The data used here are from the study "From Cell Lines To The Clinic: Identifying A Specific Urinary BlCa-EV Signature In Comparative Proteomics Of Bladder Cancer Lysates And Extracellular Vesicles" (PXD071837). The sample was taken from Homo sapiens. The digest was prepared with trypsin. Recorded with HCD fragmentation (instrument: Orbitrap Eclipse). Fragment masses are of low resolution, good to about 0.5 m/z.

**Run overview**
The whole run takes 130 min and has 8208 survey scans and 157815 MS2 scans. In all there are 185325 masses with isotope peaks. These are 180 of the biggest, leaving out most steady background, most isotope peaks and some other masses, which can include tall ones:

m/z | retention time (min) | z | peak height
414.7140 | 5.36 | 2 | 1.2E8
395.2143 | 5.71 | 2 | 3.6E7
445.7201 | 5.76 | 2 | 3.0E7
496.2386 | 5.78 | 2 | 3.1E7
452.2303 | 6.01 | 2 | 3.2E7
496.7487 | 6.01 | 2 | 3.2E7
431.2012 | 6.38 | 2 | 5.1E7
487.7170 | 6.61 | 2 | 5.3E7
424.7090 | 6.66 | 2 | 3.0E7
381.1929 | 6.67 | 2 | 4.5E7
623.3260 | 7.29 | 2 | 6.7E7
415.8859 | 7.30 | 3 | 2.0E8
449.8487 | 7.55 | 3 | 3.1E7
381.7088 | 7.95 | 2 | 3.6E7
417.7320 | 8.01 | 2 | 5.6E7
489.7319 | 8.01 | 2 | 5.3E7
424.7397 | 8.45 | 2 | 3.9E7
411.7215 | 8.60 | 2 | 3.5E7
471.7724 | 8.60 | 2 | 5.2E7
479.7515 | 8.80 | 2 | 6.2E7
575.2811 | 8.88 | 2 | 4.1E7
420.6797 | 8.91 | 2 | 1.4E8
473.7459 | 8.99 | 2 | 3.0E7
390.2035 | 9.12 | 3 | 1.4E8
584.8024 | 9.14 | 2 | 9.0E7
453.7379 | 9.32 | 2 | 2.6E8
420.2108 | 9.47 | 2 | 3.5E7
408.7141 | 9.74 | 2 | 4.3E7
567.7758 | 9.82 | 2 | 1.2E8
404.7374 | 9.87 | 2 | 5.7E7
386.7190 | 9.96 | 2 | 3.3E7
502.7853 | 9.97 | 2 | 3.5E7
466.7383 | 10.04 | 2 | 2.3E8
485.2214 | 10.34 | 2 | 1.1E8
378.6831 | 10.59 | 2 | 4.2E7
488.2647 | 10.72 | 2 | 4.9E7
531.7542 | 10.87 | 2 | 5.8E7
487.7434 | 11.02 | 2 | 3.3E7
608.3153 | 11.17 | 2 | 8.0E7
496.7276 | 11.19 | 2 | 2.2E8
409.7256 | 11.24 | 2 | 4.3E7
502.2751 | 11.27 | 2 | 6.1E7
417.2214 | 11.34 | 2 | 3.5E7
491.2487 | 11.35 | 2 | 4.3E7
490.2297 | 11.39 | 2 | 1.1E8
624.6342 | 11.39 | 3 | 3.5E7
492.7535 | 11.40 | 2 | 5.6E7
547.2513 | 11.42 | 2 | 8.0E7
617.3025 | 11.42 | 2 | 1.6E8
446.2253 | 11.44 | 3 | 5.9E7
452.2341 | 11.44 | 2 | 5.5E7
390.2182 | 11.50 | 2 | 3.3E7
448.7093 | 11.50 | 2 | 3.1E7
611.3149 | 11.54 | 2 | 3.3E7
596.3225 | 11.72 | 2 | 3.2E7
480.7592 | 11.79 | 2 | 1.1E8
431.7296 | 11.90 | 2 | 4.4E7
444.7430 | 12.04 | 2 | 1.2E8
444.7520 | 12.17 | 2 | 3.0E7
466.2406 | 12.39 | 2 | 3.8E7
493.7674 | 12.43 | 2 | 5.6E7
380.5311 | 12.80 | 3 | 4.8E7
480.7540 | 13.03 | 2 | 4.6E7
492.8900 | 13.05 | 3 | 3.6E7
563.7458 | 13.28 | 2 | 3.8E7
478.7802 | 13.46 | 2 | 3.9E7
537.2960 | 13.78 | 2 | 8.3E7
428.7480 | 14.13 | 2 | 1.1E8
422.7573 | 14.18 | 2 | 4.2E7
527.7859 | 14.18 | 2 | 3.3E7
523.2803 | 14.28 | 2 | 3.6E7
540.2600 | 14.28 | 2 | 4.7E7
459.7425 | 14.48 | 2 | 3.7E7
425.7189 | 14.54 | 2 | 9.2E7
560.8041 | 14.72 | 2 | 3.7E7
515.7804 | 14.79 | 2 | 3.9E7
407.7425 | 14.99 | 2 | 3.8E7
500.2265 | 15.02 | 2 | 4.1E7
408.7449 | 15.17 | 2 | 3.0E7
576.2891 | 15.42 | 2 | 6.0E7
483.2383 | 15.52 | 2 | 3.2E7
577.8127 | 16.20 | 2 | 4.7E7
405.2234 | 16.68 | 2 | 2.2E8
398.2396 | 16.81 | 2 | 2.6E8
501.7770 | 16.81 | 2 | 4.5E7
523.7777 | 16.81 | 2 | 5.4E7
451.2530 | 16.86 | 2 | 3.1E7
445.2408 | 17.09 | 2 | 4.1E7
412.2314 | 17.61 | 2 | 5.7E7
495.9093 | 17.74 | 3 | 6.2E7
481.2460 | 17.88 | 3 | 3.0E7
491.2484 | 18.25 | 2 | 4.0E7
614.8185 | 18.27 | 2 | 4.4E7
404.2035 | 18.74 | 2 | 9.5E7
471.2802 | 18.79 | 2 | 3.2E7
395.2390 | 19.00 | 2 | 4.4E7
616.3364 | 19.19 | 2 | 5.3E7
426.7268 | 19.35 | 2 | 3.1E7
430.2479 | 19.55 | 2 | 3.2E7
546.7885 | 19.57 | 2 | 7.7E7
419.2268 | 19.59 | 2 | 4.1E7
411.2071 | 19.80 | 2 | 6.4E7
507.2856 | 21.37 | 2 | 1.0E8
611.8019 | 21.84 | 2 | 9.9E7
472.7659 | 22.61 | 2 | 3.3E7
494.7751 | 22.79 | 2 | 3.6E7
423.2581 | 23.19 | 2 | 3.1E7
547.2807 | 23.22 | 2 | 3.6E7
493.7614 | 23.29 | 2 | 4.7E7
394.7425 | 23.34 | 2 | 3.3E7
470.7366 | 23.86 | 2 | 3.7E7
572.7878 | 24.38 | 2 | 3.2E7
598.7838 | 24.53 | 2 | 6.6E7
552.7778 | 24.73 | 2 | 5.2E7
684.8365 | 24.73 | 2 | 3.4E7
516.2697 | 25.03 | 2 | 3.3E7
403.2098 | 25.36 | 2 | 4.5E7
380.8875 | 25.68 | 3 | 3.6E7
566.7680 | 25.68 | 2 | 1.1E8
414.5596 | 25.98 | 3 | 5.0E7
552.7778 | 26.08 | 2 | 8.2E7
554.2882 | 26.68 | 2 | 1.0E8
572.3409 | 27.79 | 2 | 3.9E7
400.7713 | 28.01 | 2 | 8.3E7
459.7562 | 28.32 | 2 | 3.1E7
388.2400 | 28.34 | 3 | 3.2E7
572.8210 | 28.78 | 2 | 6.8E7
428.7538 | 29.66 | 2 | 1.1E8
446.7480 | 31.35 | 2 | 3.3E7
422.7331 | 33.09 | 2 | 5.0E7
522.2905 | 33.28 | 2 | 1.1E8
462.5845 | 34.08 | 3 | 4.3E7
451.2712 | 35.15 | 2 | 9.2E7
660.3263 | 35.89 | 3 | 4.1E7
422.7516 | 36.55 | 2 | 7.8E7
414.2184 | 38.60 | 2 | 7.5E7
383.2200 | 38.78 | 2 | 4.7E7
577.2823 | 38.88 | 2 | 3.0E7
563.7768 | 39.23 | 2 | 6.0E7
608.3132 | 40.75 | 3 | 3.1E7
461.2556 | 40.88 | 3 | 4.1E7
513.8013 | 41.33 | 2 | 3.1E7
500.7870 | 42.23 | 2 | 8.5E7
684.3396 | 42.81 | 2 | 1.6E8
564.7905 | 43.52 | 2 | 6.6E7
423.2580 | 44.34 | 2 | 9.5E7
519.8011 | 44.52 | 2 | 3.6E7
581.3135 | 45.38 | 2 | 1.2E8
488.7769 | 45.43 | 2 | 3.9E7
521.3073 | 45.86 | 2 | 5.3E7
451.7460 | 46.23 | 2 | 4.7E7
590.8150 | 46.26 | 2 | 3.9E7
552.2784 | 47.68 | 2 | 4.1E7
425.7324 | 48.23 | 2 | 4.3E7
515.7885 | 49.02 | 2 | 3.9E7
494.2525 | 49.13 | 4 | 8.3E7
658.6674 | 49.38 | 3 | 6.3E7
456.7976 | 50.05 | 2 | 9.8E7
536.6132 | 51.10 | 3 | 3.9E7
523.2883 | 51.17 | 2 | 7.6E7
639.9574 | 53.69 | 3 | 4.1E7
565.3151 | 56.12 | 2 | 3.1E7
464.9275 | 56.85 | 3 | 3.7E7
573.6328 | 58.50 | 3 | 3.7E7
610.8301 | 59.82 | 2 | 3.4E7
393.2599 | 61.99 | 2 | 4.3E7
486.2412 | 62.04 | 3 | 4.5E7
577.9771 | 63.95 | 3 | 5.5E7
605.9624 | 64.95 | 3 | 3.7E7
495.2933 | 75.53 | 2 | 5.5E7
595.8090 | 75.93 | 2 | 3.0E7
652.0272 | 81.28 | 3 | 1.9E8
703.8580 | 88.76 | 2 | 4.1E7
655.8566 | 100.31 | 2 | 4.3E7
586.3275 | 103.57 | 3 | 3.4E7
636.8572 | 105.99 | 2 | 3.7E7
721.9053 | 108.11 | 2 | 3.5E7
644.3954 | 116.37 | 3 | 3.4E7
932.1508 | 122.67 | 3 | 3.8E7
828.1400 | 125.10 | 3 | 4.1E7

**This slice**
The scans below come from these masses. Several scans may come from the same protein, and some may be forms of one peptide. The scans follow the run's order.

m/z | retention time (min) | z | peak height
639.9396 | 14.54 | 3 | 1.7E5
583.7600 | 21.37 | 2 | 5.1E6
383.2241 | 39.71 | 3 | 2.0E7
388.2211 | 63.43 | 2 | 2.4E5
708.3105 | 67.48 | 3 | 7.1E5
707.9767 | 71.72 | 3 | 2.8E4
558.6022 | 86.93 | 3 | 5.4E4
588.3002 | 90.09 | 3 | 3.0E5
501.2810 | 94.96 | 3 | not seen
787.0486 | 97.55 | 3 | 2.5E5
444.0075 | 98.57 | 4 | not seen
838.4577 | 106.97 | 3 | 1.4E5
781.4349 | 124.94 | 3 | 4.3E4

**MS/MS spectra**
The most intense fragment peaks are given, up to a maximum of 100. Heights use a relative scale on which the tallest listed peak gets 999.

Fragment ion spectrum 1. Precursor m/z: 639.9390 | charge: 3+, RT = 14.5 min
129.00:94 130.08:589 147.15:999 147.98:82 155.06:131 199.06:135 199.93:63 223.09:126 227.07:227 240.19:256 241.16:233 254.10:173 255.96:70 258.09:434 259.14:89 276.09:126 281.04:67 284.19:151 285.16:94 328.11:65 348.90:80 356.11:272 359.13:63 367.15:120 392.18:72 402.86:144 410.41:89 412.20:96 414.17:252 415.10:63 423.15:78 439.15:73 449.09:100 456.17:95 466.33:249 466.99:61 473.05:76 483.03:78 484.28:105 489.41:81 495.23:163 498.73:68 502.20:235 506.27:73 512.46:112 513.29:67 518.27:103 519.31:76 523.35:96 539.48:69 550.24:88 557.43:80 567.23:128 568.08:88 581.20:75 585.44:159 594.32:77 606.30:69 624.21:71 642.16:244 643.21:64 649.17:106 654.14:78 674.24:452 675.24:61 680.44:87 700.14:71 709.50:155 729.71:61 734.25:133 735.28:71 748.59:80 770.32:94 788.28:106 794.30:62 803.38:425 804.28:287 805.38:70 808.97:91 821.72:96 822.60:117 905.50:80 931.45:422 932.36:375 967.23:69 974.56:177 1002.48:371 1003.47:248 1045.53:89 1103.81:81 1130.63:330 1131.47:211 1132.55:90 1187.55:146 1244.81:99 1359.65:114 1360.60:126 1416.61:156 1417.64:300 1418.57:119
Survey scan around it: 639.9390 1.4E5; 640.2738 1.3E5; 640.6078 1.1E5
Peak identities: [(147.15, "y1"), (276.09, "y2"), (502.20, "y4"), (674.24, "y6"), (788.28, "y8"), (254.10, "b2"), (414.17, "b3"), (803.38, "b6"), (931.45, "b7"), (466.33, "b7²⁺"), (1002.48, "b8"), (1130.63, "b9"), (1187.55, "b10"), (594.32, "b10²⁺"), (1359.65, "b12"), (680.44, "b12²⁺"), (1416.61, "b13"), (821.72, "b15²⁺"), (258.09, "y2-H2O"), (770.32, "y8-H2O"), (585.44, "b10-H2O²⁺"), (415.10, "b3 M+1"), (675.24, "y6 M+1"), (1003.47, "b8 M+1"), (1131.47, "b9 M+1")]
Candidate: RPC[+57.0215]PYEQAQGGDGPEEQ 99%

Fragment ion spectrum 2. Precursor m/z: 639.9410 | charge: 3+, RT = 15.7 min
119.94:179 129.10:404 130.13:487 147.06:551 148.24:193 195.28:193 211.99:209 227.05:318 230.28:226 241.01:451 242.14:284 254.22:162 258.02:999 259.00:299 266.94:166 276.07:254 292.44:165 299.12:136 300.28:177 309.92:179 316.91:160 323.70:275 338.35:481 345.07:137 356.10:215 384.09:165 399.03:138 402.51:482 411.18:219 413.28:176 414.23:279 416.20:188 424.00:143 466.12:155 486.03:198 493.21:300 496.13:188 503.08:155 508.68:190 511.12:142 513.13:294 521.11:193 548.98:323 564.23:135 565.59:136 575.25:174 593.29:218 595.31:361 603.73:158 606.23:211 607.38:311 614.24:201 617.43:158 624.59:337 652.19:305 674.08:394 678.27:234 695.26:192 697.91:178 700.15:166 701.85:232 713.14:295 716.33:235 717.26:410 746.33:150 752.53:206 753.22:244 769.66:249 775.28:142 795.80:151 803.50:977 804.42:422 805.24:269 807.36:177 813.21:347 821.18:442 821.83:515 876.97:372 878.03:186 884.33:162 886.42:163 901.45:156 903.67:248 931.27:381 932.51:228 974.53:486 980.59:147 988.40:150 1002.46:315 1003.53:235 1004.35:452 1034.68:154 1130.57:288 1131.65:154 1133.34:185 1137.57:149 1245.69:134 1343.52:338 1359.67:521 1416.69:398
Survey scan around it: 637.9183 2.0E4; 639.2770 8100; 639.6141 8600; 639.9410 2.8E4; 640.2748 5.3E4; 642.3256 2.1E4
Same precursor as scan 1. Recurring here: that scan's b8, b9, b12, b13, b15²⁺, y1, y2 and y6.
Peak identities: [(147.06, "y1"), (276.07, "y2"), (674.08, "y6"), (254.22, "b2"), (414.23, "b3"), (511.12, "b4"), (803.50, "b6"), (402.51, "b6²⁺"), (931.27, "b7"), (466.12, "b7²⁺"), (1002.46, "b8"), (1130.57, "b9"), (565.59, "b9²⁺"), (1359.67, "b12"), (1416.69, "b13"), (821.83, "b15²⁺"), (886.42, "b16²⁺"), (129.10, "a1 or y1-H2O"), (804.42, "b6 M+1"), (1003.53, "b8 M+1"), (1131.65, "b9 M+1")]
Candidate: RPC[+57.0215]PYEQAQGGDGPEEQ 99%

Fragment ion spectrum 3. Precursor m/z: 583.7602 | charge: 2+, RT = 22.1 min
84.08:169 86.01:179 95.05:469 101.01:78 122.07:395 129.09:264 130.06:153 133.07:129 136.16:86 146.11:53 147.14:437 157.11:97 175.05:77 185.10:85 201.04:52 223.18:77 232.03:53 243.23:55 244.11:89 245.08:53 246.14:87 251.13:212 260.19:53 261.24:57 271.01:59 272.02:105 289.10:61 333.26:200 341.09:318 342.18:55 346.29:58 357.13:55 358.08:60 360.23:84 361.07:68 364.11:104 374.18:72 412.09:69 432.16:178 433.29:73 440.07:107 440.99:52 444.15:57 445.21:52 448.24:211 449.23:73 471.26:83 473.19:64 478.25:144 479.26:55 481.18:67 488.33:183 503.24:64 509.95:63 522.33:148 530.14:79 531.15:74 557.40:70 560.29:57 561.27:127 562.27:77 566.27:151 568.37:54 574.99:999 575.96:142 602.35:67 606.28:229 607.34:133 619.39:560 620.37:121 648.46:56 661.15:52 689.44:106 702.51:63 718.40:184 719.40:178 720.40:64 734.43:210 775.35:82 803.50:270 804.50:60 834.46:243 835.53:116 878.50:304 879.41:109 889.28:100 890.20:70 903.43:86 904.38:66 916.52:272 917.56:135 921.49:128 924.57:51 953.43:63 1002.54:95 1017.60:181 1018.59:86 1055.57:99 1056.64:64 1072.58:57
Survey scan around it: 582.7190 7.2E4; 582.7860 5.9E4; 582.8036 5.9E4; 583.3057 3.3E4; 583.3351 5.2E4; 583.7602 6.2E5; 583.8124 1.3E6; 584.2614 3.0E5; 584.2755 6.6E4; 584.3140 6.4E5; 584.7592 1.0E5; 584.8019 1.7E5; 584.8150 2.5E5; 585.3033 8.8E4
Peak identities: [(147.14, "y1"), (260.19, "y2"), (374.18, "y3"), (488.33, "y4"), (619.39, "y5"), (718.40, "y6"), (878.50, "y7"), (289.10, "b2"), (129.09, "y1-H2O"), (243.23, "y2-NH3"), (471.26, "y4-NH3"), (602.35, "y5-NH3"), (272.02, "b2-NH3"), (432.16, "b3-NH3"), (530.14, "b4-H2O"), (775.35, "b6-H2O"), (889.28, "b7-H2O"), (261.24, "a2"), (574.99, "precursor-H2O²⁺"), (86.01, "Imm-L/I"), (433.29, "b3-NH3 M+1"), (620.37, "y5 M+1"), (879.41, "y7 M+1"), (890.20, "b7-H2O M+1")]
Candidate: QC[+57.0215]C[+57.0215]VMNNLK 99%

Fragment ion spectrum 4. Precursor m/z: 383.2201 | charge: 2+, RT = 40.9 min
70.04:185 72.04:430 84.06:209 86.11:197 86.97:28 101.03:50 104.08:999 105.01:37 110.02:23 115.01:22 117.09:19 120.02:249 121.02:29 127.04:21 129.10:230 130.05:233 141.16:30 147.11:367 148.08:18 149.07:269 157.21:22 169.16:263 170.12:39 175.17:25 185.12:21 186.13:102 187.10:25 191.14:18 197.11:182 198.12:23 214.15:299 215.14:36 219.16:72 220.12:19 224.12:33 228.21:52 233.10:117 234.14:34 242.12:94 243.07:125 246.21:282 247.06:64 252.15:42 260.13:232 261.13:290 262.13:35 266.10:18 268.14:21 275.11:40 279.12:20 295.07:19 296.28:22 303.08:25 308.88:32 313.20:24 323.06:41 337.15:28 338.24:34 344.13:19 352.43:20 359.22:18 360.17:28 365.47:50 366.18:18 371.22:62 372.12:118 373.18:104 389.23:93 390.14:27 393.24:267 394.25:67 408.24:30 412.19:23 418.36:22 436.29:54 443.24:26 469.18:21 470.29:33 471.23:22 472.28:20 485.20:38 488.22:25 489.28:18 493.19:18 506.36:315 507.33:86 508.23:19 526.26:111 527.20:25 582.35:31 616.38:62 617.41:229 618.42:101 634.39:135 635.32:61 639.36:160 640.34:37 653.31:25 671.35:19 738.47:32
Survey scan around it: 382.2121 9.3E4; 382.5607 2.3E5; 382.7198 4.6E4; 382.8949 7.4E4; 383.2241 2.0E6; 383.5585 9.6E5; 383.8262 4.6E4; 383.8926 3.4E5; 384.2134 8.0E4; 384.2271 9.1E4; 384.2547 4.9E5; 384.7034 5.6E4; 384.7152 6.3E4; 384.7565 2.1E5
Peak identities: no ion series assigned
Candidate: unidentified

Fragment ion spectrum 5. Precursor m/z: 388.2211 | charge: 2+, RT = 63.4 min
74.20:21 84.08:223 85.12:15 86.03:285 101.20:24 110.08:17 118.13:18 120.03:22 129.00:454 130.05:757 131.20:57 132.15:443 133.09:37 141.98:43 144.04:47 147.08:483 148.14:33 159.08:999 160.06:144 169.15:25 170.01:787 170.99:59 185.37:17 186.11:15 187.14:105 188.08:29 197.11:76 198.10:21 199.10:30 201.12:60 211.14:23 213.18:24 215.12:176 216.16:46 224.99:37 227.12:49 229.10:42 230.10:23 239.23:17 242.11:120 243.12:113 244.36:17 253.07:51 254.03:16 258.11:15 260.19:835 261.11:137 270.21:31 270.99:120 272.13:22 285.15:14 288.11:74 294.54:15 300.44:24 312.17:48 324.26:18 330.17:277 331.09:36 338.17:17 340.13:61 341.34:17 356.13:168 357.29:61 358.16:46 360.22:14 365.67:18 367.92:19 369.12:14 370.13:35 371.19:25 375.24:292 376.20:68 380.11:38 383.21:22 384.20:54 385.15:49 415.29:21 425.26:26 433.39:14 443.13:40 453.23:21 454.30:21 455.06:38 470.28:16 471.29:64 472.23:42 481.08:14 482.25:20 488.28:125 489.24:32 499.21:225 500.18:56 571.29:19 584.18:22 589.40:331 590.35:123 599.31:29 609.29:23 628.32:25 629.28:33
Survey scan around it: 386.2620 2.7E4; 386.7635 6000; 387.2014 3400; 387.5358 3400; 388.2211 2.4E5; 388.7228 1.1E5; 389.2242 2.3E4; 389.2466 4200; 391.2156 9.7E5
Peak identities: no ion series assigned
Candidate: not identified

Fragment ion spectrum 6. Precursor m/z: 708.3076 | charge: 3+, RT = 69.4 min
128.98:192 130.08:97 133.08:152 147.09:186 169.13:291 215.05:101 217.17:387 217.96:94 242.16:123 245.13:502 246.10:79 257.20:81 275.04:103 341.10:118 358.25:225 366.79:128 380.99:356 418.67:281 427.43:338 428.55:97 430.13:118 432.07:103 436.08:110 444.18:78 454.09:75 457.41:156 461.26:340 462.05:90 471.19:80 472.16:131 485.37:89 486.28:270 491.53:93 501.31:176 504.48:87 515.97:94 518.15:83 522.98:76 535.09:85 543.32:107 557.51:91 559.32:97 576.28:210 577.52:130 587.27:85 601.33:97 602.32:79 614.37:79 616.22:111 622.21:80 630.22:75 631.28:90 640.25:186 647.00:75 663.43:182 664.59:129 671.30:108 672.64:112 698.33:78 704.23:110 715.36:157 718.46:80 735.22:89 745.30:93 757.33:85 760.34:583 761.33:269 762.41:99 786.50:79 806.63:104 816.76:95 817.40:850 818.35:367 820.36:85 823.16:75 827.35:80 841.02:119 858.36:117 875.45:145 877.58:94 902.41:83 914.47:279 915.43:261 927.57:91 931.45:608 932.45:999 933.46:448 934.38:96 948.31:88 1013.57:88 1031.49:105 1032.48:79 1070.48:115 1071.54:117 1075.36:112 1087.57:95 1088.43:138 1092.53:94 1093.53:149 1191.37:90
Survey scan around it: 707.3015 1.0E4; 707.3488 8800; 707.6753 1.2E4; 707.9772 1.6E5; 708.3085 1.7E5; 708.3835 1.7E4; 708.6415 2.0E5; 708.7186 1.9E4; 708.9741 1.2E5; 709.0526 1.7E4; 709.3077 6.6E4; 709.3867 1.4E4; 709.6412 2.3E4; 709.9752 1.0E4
Peak identities: [(147.09, "y1"), (275.04, "y2"), (461.26, "y3"), (576.28, "y4"), (663.43, "y5"), (760.34, "y6"), (380.99, "y6²⁺"), (817.40, "y7"), (932.45, "y8"), (1031.49, "y9"), (1088.43, "y10"), (245.13, "b2"), (358.25, "b3"), (486.28, "b4"), (601.33, "b5"), (715.36, "b6"), (875.45, "b7"), (1092.53, "b9"), (257.20, "y2-H2O"), (444.18, "y3-NH3"), (698.33, "b6-NH3"), (858.36, "b7-NH3"), (217.17, "a2"), (761.33, "y6 M+1"), (818.35, "y7 M+1"), (933.46, "y8 M+1"), (1032.48, "y9 M+1")]
Candidate: LMLQDNC[+57.0215]C[+57.0215]GVN[+0.9840]GPSDWQK 95%

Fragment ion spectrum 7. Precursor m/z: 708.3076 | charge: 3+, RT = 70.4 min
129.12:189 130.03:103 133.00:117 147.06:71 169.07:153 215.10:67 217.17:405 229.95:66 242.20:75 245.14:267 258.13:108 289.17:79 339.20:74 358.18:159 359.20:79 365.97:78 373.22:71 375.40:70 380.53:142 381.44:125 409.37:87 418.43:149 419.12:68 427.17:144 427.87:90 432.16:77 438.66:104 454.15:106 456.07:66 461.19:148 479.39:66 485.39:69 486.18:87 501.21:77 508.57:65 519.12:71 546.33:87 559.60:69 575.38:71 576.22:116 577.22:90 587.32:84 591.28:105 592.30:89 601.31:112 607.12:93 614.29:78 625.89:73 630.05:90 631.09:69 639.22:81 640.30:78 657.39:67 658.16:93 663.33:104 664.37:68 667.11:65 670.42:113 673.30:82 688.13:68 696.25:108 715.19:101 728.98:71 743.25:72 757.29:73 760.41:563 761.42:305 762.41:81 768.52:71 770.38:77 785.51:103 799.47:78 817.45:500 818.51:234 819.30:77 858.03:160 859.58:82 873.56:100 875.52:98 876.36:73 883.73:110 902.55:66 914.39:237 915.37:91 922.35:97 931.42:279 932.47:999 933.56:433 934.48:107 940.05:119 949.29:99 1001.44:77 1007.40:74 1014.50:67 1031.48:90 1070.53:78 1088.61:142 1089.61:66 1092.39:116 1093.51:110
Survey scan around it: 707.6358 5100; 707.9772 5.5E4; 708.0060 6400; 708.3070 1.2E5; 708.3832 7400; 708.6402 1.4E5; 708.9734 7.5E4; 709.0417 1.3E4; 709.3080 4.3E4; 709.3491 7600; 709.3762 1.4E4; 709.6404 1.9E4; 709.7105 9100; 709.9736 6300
The same precursor as scan 6. Shared peaks include scan 6's y3, y4, y5, y6, y7, y8, y9 and y10.
Peak identities: [(147.06, "y1"), (461.19, "y3"), (576.22, "y4"), (663.33, "y5"), (760.41, "y6"), (817.45, "y7"), (409.37, "y7²⁺"), (932.47, "y8"), (1031.48, "y9"), (1088.61, "y10"), (883.73, "y15²⁺"), (940.05, "y16²⁺"), (245.14, "b2"), (358.18, "b3"), (486.18, "b4"), (601.31, "b5"), (715.19, "b6"), (875.52, "b7"), (1092.39, "b9"), (129.12, "y1-H2O"), (258.13, "y2-NH3"), (799.47, "y7-H2O"), (914.39, "y8-H2O"), (587.32, "b10-H2O²⁺"), (673.30, "b12-H2O²⁺"), (217.17, "a2"), (761.42, "y6 M+1"), (818.51, "y7 M+1"), (915.37, "y8-H2O M+1"), (933.56, "y8 M+1"), (1089.61, "y10 M+1")]
Candidate: LMLQDNC[+57.0215]C[+57.0215]GVN[+0.9840]GPSDWQK 95%

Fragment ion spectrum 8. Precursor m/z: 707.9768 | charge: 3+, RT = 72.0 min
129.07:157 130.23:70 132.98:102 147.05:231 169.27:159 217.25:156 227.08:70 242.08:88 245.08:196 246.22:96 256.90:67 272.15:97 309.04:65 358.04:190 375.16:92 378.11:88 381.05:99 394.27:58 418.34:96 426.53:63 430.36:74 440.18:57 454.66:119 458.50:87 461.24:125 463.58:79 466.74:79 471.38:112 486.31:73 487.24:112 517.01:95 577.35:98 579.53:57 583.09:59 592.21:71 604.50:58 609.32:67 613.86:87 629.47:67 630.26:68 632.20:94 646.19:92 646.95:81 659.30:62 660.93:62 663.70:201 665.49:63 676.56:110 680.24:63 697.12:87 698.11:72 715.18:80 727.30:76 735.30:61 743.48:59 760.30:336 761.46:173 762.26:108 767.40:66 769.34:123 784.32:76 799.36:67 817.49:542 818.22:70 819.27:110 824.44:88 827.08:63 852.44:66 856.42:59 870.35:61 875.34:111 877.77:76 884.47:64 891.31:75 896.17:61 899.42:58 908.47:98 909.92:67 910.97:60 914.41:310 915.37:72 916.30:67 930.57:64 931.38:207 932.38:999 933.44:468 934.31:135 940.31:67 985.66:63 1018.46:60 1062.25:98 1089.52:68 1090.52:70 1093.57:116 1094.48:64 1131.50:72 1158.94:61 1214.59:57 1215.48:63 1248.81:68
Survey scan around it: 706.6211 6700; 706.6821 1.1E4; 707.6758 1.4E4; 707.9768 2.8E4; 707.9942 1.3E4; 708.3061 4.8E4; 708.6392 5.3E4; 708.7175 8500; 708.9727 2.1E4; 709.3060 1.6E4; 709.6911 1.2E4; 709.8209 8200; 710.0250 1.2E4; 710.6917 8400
Relative to scan 6, the neutral mass is about 0.99 Da lighter. Recurring here: that scan's b2, b4, b6, b7, y1, y3, y6 and y7.
Peak identities: [(147.05, "y1"), (461.24, "y3"), (760.30, "y6"), (817.49, "y7"), (931.38, "y8"), (819.27, "y14²⁺"), (245.08, "b2"), (486.31, "b4"), (715.18, "b6"), (875.34, "b7"), (129.07, "y1-H2O"), (646.19, "y5-NH3"), (799.36, "y7-H2O"), (914.41, "y8-NH3"), (227.08, "b2-H2O"), (358.04, "b3 or b6²⁺")]
Candidate: LMLQDNC[+57.0215]C[+57.0215]GVNGPSDWQK 99%

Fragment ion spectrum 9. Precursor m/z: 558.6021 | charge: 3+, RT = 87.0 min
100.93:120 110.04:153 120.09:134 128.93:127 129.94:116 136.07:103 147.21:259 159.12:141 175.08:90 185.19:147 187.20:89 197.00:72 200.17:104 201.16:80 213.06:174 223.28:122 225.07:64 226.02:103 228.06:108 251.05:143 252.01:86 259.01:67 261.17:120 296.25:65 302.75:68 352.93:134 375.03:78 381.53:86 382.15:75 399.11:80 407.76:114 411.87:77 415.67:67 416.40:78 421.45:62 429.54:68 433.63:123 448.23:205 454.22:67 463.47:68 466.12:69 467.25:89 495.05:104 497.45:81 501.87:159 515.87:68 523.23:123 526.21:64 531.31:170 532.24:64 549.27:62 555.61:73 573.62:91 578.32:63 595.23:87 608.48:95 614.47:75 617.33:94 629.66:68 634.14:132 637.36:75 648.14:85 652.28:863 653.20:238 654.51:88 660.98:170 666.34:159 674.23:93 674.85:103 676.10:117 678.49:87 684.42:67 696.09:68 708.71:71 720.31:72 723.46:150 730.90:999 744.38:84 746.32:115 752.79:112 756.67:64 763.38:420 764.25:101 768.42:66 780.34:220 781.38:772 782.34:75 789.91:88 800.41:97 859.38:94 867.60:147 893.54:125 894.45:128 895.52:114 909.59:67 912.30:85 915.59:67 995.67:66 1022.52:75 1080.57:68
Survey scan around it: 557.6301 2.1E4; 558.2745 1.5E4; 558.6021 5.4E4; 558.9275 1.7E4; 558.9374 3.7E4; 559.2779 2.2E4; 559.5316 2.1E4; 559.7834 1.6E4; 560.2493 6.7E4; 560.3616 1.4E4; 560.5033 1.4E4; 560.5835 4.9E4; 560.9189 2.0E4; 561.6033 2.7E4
Peak identities: [(147.21, "y1"), (448.23, "y3"), (595.23, "y4"), (780.34, "y6"), (893.54, "y7"), (466.12, "b4"), (523.23, "b5"), (781.38, "b7"), (894.45, "b8"), (578.32, "y4-NH3"), (531.31, "b10-H2O²⁺"), (652.28, "y5 or b6"), (763.38, "y6-NH3 or b7-H2O"), (110.04, "Imm-H"), (120.09, "Imm-F"), (159.12, "Imm-W"), (782.34, "b7 M+1")]
Candidate: SQHLGEELQGFWDK 99%

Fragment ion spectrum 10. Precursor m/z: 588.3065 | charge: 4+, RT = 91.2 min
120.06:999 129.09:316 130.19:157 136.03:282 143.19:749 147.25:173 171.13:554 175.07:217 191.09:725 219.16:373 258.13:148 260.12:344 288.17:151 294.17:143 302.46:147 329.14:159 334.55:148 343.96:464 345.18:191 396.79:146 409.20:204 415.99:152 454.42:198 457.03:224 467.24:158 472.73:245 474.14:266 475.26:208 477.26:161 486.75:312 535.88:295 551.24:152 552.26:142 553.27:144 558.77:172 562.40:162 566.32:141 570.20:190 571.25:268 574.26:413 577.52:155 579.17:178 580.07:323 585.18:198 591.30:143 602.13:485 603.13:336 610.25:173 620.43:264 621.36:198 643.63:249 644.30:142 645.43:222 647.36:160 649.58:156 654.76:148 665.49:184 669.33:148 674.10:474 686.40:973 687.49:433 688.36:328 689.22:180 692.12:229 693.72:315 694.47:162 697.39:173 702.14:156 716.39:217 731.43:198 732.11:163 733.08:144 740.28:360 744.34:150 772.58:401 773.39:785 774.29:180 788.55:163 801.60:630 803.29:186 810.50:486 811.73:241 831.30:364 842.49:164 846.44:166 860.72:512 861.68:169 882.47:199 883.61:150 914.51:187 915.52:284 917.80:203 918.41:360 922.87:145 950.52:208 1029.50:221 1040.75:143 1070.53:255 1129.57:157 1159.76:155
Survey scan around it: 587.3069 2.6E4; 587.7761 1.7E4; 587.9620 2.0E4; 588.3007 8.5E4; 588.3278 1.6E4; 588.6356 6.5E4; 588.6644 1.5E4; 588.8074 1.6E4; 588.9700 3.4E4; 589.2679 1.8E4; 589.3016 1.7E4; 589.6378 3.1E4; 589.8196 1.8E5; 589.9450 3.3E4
Peak identities: [(175.07, "y1"), (288.17, "y2"), (474.14, "y3"), (716.39, "y13²⁺"), (788.55, "y15²⁺"), (258.13, "b2"), (831.30, "b7"), (918.41, "b8"), (580.07, "b11²⁺"), (570.20, "b5-H2O"), (571.25, "b5-NH3 or b11-H2O²⁺"), (120.06, "Imm-F")]
Candidate: EKSQDWGSAGLGGVFKVEWIR via the M+1 peak 99%

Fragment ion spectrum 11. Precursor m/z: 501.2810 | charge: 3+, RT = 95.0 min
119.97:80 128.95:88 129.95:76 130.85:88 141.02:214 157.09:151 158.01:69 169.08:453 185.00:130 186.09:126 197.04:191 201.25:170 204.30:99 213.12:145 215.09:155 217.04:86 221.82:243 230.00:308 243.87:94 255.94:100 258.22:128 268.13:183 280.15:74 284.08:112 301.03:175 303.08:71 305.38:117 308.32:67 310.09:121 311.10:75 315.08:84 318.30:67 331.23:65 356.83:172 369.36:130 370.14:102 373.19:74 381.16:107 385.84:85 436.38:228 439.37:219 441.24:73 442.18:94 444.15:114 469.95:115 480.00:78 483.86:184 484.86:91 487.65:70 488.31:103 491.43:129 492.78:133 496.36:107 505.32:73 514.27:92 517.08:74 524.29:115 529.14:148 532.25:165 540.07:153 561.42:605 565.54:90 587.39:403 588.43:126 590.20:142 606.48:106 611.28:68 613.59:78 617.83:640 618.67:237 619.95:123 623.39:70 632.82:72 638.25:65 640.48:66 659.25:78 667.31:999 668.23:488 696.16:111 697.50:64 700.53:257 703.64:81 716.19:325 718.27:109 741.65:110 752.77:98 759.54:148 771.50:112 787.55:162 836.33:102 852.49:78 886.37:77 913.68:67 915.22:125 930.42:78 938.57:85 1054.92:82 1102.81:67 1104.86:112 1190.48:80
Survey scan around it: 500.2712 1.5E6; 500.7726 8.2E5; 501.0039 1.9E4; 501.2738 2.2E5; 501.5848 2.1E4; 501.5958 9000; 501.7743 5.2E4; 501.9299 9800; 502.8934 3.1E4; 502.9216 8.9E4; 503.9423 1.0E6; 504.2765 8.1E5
Peak identities: [(442.18, "y4"), (221.82, "y4²⁺"), (356.83, "y6²⁺"), (487.65, "y8²⁺"), (561.42, "y9²⁺"), (617.83, "y10²⁺"), (667.31, "y11²⁺"), (716.19, "y12²⁺"), (169.08, "b2"), (268.13, "b3"), (381.16, "b4"), (157.09, "y1-H2O"), (215.09, "y2-NH3"), (141.02, "a2"), (119.97, "Imm-F")]
Candidate: APVLFFDRNPIGR 95%

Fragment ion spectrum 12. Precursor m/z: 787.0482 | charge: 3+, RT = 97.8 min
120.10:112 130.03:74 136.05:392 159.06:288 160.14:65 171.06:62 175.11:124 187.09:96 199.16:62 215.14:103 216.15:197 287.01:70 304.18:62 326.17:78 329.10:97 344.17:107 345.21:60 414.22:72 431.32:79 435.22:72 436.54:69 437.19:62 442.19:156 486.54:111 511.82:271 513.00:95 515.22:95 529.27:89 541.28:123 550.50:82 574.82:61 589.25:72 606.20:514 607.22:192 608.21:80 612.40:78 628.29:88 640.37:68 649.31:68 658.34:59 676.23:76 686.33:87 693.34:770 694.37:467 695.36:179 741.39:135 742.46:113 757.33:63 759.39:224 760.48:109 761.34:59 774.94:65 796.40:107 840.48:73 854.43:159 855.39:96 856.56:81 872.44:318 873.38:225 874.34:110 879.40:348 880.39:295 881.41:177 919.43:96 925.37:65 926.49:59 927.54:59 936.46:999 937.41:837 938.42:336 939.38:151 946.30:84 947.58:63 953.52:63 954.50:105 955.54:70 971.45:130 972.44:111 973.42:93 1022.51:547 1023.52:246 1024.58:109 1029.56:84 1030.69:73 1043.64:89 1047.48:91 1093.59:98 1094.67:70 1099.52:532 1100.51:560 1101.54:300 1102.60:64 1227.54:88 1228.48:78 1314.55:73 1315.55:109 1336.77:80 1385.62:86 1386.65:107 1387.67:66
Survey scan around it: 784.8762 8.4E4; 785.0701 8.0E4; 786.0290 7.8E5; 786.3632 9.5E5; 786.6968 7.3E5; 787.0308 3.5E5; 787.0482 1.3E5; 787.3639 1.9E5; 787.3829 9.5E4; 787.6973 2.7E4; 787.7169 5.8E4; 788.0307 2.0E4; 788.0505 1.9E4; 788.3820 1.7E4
Peak identities: [(175.11, "y1"), (796.40, "y6"), (925.37, "y7"), (1022.51, "y8"), (511.82, "y8²⁺"), (329.10, "b3"), (686.33, "b6"), (946.30, "b8"), (1047.48, "b9"), (1336.77, "b12"), (971.45, "b17²⁺"), (529.27, "y4-NH3"), (1029.56, "b9-H2O"), (658.34, "a6"), (1093.59, "y9 or y18²⁺"), (120.10, "Imm-F"), (136.05, "Imm-Y"), (1023.52, "y8 M+1")]
Candidate: ATRDELPYTFAAPESYEELR via the M+1 peak 90%; or SVSC[+57.0215]IEVTPGDRSWHQM[+15.9949]VVR 5%

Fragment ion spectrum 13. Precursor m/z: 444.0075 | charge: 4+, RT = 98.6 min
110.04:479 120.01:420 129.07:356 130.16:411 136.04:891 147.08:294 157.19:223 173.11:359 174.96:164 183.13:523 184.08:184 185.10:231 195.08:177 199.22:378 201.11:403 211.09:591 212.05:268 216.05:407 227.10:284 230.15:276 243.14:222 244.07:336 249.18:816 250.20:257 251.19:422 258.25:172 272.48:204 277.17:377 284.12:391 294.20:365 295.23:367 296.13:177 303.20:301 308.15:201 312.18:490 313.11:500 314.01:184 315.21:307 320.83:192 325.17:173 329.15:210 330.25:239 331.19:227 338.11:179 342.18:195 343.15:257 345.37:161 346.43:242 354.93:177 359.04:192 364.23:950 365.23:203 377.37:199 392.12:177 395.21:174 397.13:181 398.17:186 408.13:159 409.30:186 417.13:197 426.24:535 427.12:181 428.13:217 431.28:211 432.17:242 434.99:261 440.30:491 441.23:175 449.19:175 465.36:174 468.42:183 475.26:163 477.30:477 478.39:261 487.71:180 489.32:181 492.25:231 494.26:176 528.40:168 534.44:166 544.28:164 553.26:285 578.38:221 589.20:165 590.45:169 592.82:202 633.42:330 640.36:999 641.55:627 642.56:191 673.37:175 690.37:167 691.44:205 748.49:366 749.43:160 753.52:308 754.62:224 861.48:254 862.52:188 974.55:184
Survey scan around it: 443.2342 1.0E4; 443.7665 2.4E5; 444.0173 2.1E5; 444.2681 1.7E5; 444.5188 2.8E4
Peak identities: [(147.08, "y1"), (284.12, "y2"), (397.13, "y3"), (534.44, "y4"), (633.42, "y5"), (748.49, "y6"), (861.48, "y7"), (431.28, "y7²⁺"), (974.55, "y8"), (544.28, "y9²⁺"), (592.82, "y10²⁺"), (277.17, "b2"), (364.23, "b3"), (492.25, "b4"), (589.20, "b5"), (129.07, "y1-H2O"), (475.26, "b4-NH3"), (249.18, "a2"), (110.04, "Imm-H"), (136.04, "Imm-Y"), (365.23, "b3 M+1"), (749.43, "y6 M+1")]
Candidate: YISQPPLLLDVHIHK 99%

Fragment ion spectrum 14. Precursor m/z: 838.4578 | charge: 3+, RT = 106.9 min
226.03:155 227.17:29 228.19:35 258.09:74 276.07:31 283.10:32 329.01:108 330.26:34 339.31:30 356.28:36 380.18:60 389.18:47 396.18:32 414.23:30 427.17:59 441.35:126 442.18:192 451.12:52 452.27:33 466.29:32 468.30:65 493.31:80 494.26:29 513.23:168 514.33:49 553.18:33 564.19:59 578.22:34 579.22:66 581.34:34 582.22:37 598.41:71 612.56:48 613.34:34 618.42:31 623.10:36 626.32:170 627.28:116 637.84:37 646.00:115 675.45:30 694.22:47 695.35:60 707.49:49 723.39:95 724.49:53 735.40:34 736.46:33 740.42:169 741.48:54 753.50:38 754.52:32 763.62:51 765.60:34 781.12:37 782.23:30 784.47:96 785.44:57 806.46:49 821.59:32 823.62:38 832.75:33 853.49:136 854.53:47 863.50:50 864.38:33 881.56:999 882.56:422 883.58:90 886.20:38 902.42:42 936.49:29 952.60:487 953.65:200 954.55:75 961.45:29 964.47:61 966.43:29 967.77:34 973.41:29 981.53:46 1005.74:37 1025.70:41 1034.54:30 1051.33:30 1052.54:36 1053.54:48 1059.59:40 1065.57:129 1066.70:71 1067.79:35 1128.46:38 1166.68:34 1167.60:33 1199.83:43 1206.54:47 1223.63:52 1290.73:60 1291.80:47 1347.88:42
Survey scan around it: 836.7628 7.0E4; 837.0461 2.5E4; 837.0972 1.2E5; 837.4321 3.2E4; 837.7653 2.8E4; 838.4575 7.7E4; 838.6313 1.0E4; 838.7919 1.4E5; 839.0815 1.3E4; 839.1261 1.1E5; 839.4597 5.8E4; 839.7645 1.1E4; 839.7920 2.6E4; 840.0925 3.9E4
Peak identities: [(276.07, "y2"), (389.18, "y3"), (784.47, "y7"), (881.56, "y8"), (441.35, "y8²⁺"), (952.60, "y9"), (1065.57, "y10"), (1290.73, "y12"), (646.00, "y12²⁺"), (258.09, "b2"), (329.01, "b3"), (442.18, "b4"), (513.23, "b5"), (626.32, "b6"), (740.42, "b7"), (853.49, "b8"), (981.53, "b9"), (1052.54, "b10"), (1166.68, "b11"), (1223.63, "b12"), (863.50, "y8-H2O"), (723.39, "b7-NH3"), (964.47, "b9-NH3"), (1034.54, "b10-H2O"), (514.33, "b5 M+1"), (724.49, "b7-NH3 M+1"), (741.48, "b7 M+1"), (785.44, "y7 M+1"), (854.53, "b8 M+1"), (864.38, "y8-H2O M+1"), (882.56, "y8 M+1"), (953.65, "y9 M+1"), (1066.70, "y10 M+1"), (1291.80, "y12 M+1")]
Candidate: PC[+57.0215]AIALNIQANGPQIAPPNAILEK 99%

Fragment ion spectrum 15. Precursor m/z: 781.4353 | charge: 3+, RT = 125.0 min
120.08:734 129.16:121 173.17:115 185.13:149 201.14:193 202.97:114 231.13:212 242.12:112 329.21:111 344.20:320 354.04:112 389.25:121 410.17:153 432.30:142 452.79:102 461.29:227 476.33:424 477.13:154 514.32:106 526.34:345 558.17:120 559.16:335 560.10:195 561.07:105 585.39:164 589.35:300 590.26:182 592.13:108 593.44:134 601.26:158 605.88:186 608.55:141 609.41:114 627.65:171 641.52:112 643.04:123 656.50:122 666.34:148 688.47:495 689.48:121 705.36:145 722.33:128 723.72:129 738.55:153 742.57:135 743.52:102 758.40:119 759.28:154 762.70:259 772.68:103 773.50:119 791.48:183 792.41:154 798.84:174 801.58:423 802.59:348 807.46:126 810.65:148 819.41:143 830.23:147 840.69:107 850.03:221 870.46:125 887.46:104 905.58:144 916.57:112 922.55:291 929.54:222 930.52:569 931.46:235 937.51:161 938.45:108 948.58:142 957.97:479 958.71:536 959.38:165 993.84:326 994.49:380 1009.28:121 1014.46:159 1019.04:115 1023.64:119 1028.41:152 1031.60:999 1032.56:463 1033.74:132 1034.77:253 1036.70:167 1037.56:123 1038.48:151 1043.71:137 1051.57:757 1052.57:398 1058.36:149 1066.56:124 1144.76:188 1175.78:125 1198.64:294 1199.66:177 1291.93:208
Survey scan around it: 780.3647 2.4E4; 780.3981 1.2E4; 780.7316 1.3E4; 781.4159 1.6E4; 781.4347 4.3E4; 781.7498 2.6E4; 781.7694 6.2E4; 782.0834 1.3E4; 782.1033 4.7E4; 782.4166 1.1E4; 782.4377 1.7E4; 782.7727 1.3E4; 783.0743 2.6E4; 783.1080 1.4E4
Peak identities: [(389.25, "y3"), (476.33, "y4"), (589.35, "y5"), (688.47, "y6"), (801.58, "y7"), (930.52, "y8"), (1031.60, "y9"), (1144.76, "y10"), (722.33, "b7"), (922.55, "b9"), (1051.57, "b10"), (526.34, "b10²⁺"), (1198.64, "b11"), (656.50, "b12²⁺"), (129.16, "y1-H2O"), (705.36, "b7-NH3"), (791.48, "b8-H2O"), (120.08, "Imm-F"), (477.13, "y4 M+1"), (689.48, "y6 M+1"), (931.46, "y8 M+1"), (1032.56, "y9 M+1"), (1052.57, "b10 M+1"), (1199.66, "b11 M+1")]
Candidate: NPPVNSLSLEFLTELVISLEK 99%

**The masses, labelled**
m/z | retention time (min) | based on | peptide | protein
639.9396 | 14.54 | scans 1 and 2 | RPC[+57.0215]PYEQAQGGDGPEEQ | UNC93B1
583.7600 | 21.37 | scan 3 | QC[+57.0215]C[+57.0215]VMNNLK | UPK1B
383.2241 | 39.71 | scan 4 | unlabelled | -
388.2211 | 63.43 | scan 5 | unlabelled | -
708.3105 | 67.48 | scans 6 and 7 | LMLQDNC[+57.0215]C[+57.0215]GVN[+0.9840]GPSDWQK | UPK1B
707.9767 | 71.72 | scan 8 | LMLQDNC[+57.0215]C[+57.0215]GVNGPSDWQK | UPK1B
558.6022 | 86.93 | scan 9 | SQHLGEELQGFWDK | ABCC4
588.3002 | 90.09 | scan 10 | EKSQDWGSAGLGGVFKVEWIR via the M+1 peak | YTHDC2
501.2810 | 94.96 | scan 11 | APVLFFDRNPIGR | ABCC4
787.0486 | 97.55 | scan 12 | ATRDELPYTFAAPESYEELR via the M+1 peak | -
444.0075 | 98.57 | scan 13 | YISQPPLLLDVHIHK | EDEM3
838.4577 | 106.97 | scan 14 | PC[+57.0215]AIALNIQANGPQIAPPNAILEK | CERS6
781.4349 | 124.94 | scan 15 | NPPVNSLSLEFLTELVISLEK | ECI1

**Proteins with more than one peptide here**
- Scans 3, 6, 7 and 8: 2 peptides of Uroplakin-1b (UPK1B, O75841). These scans cover residues 153-170 and 189-197 of its 260 residues.
- Scans 9 and 11: 2 peptides of ATP-binding cassette sub-family C member 4 (ABCC4, O15439). These scans cover residues 53-66 and 808-820 of its 1325 residues.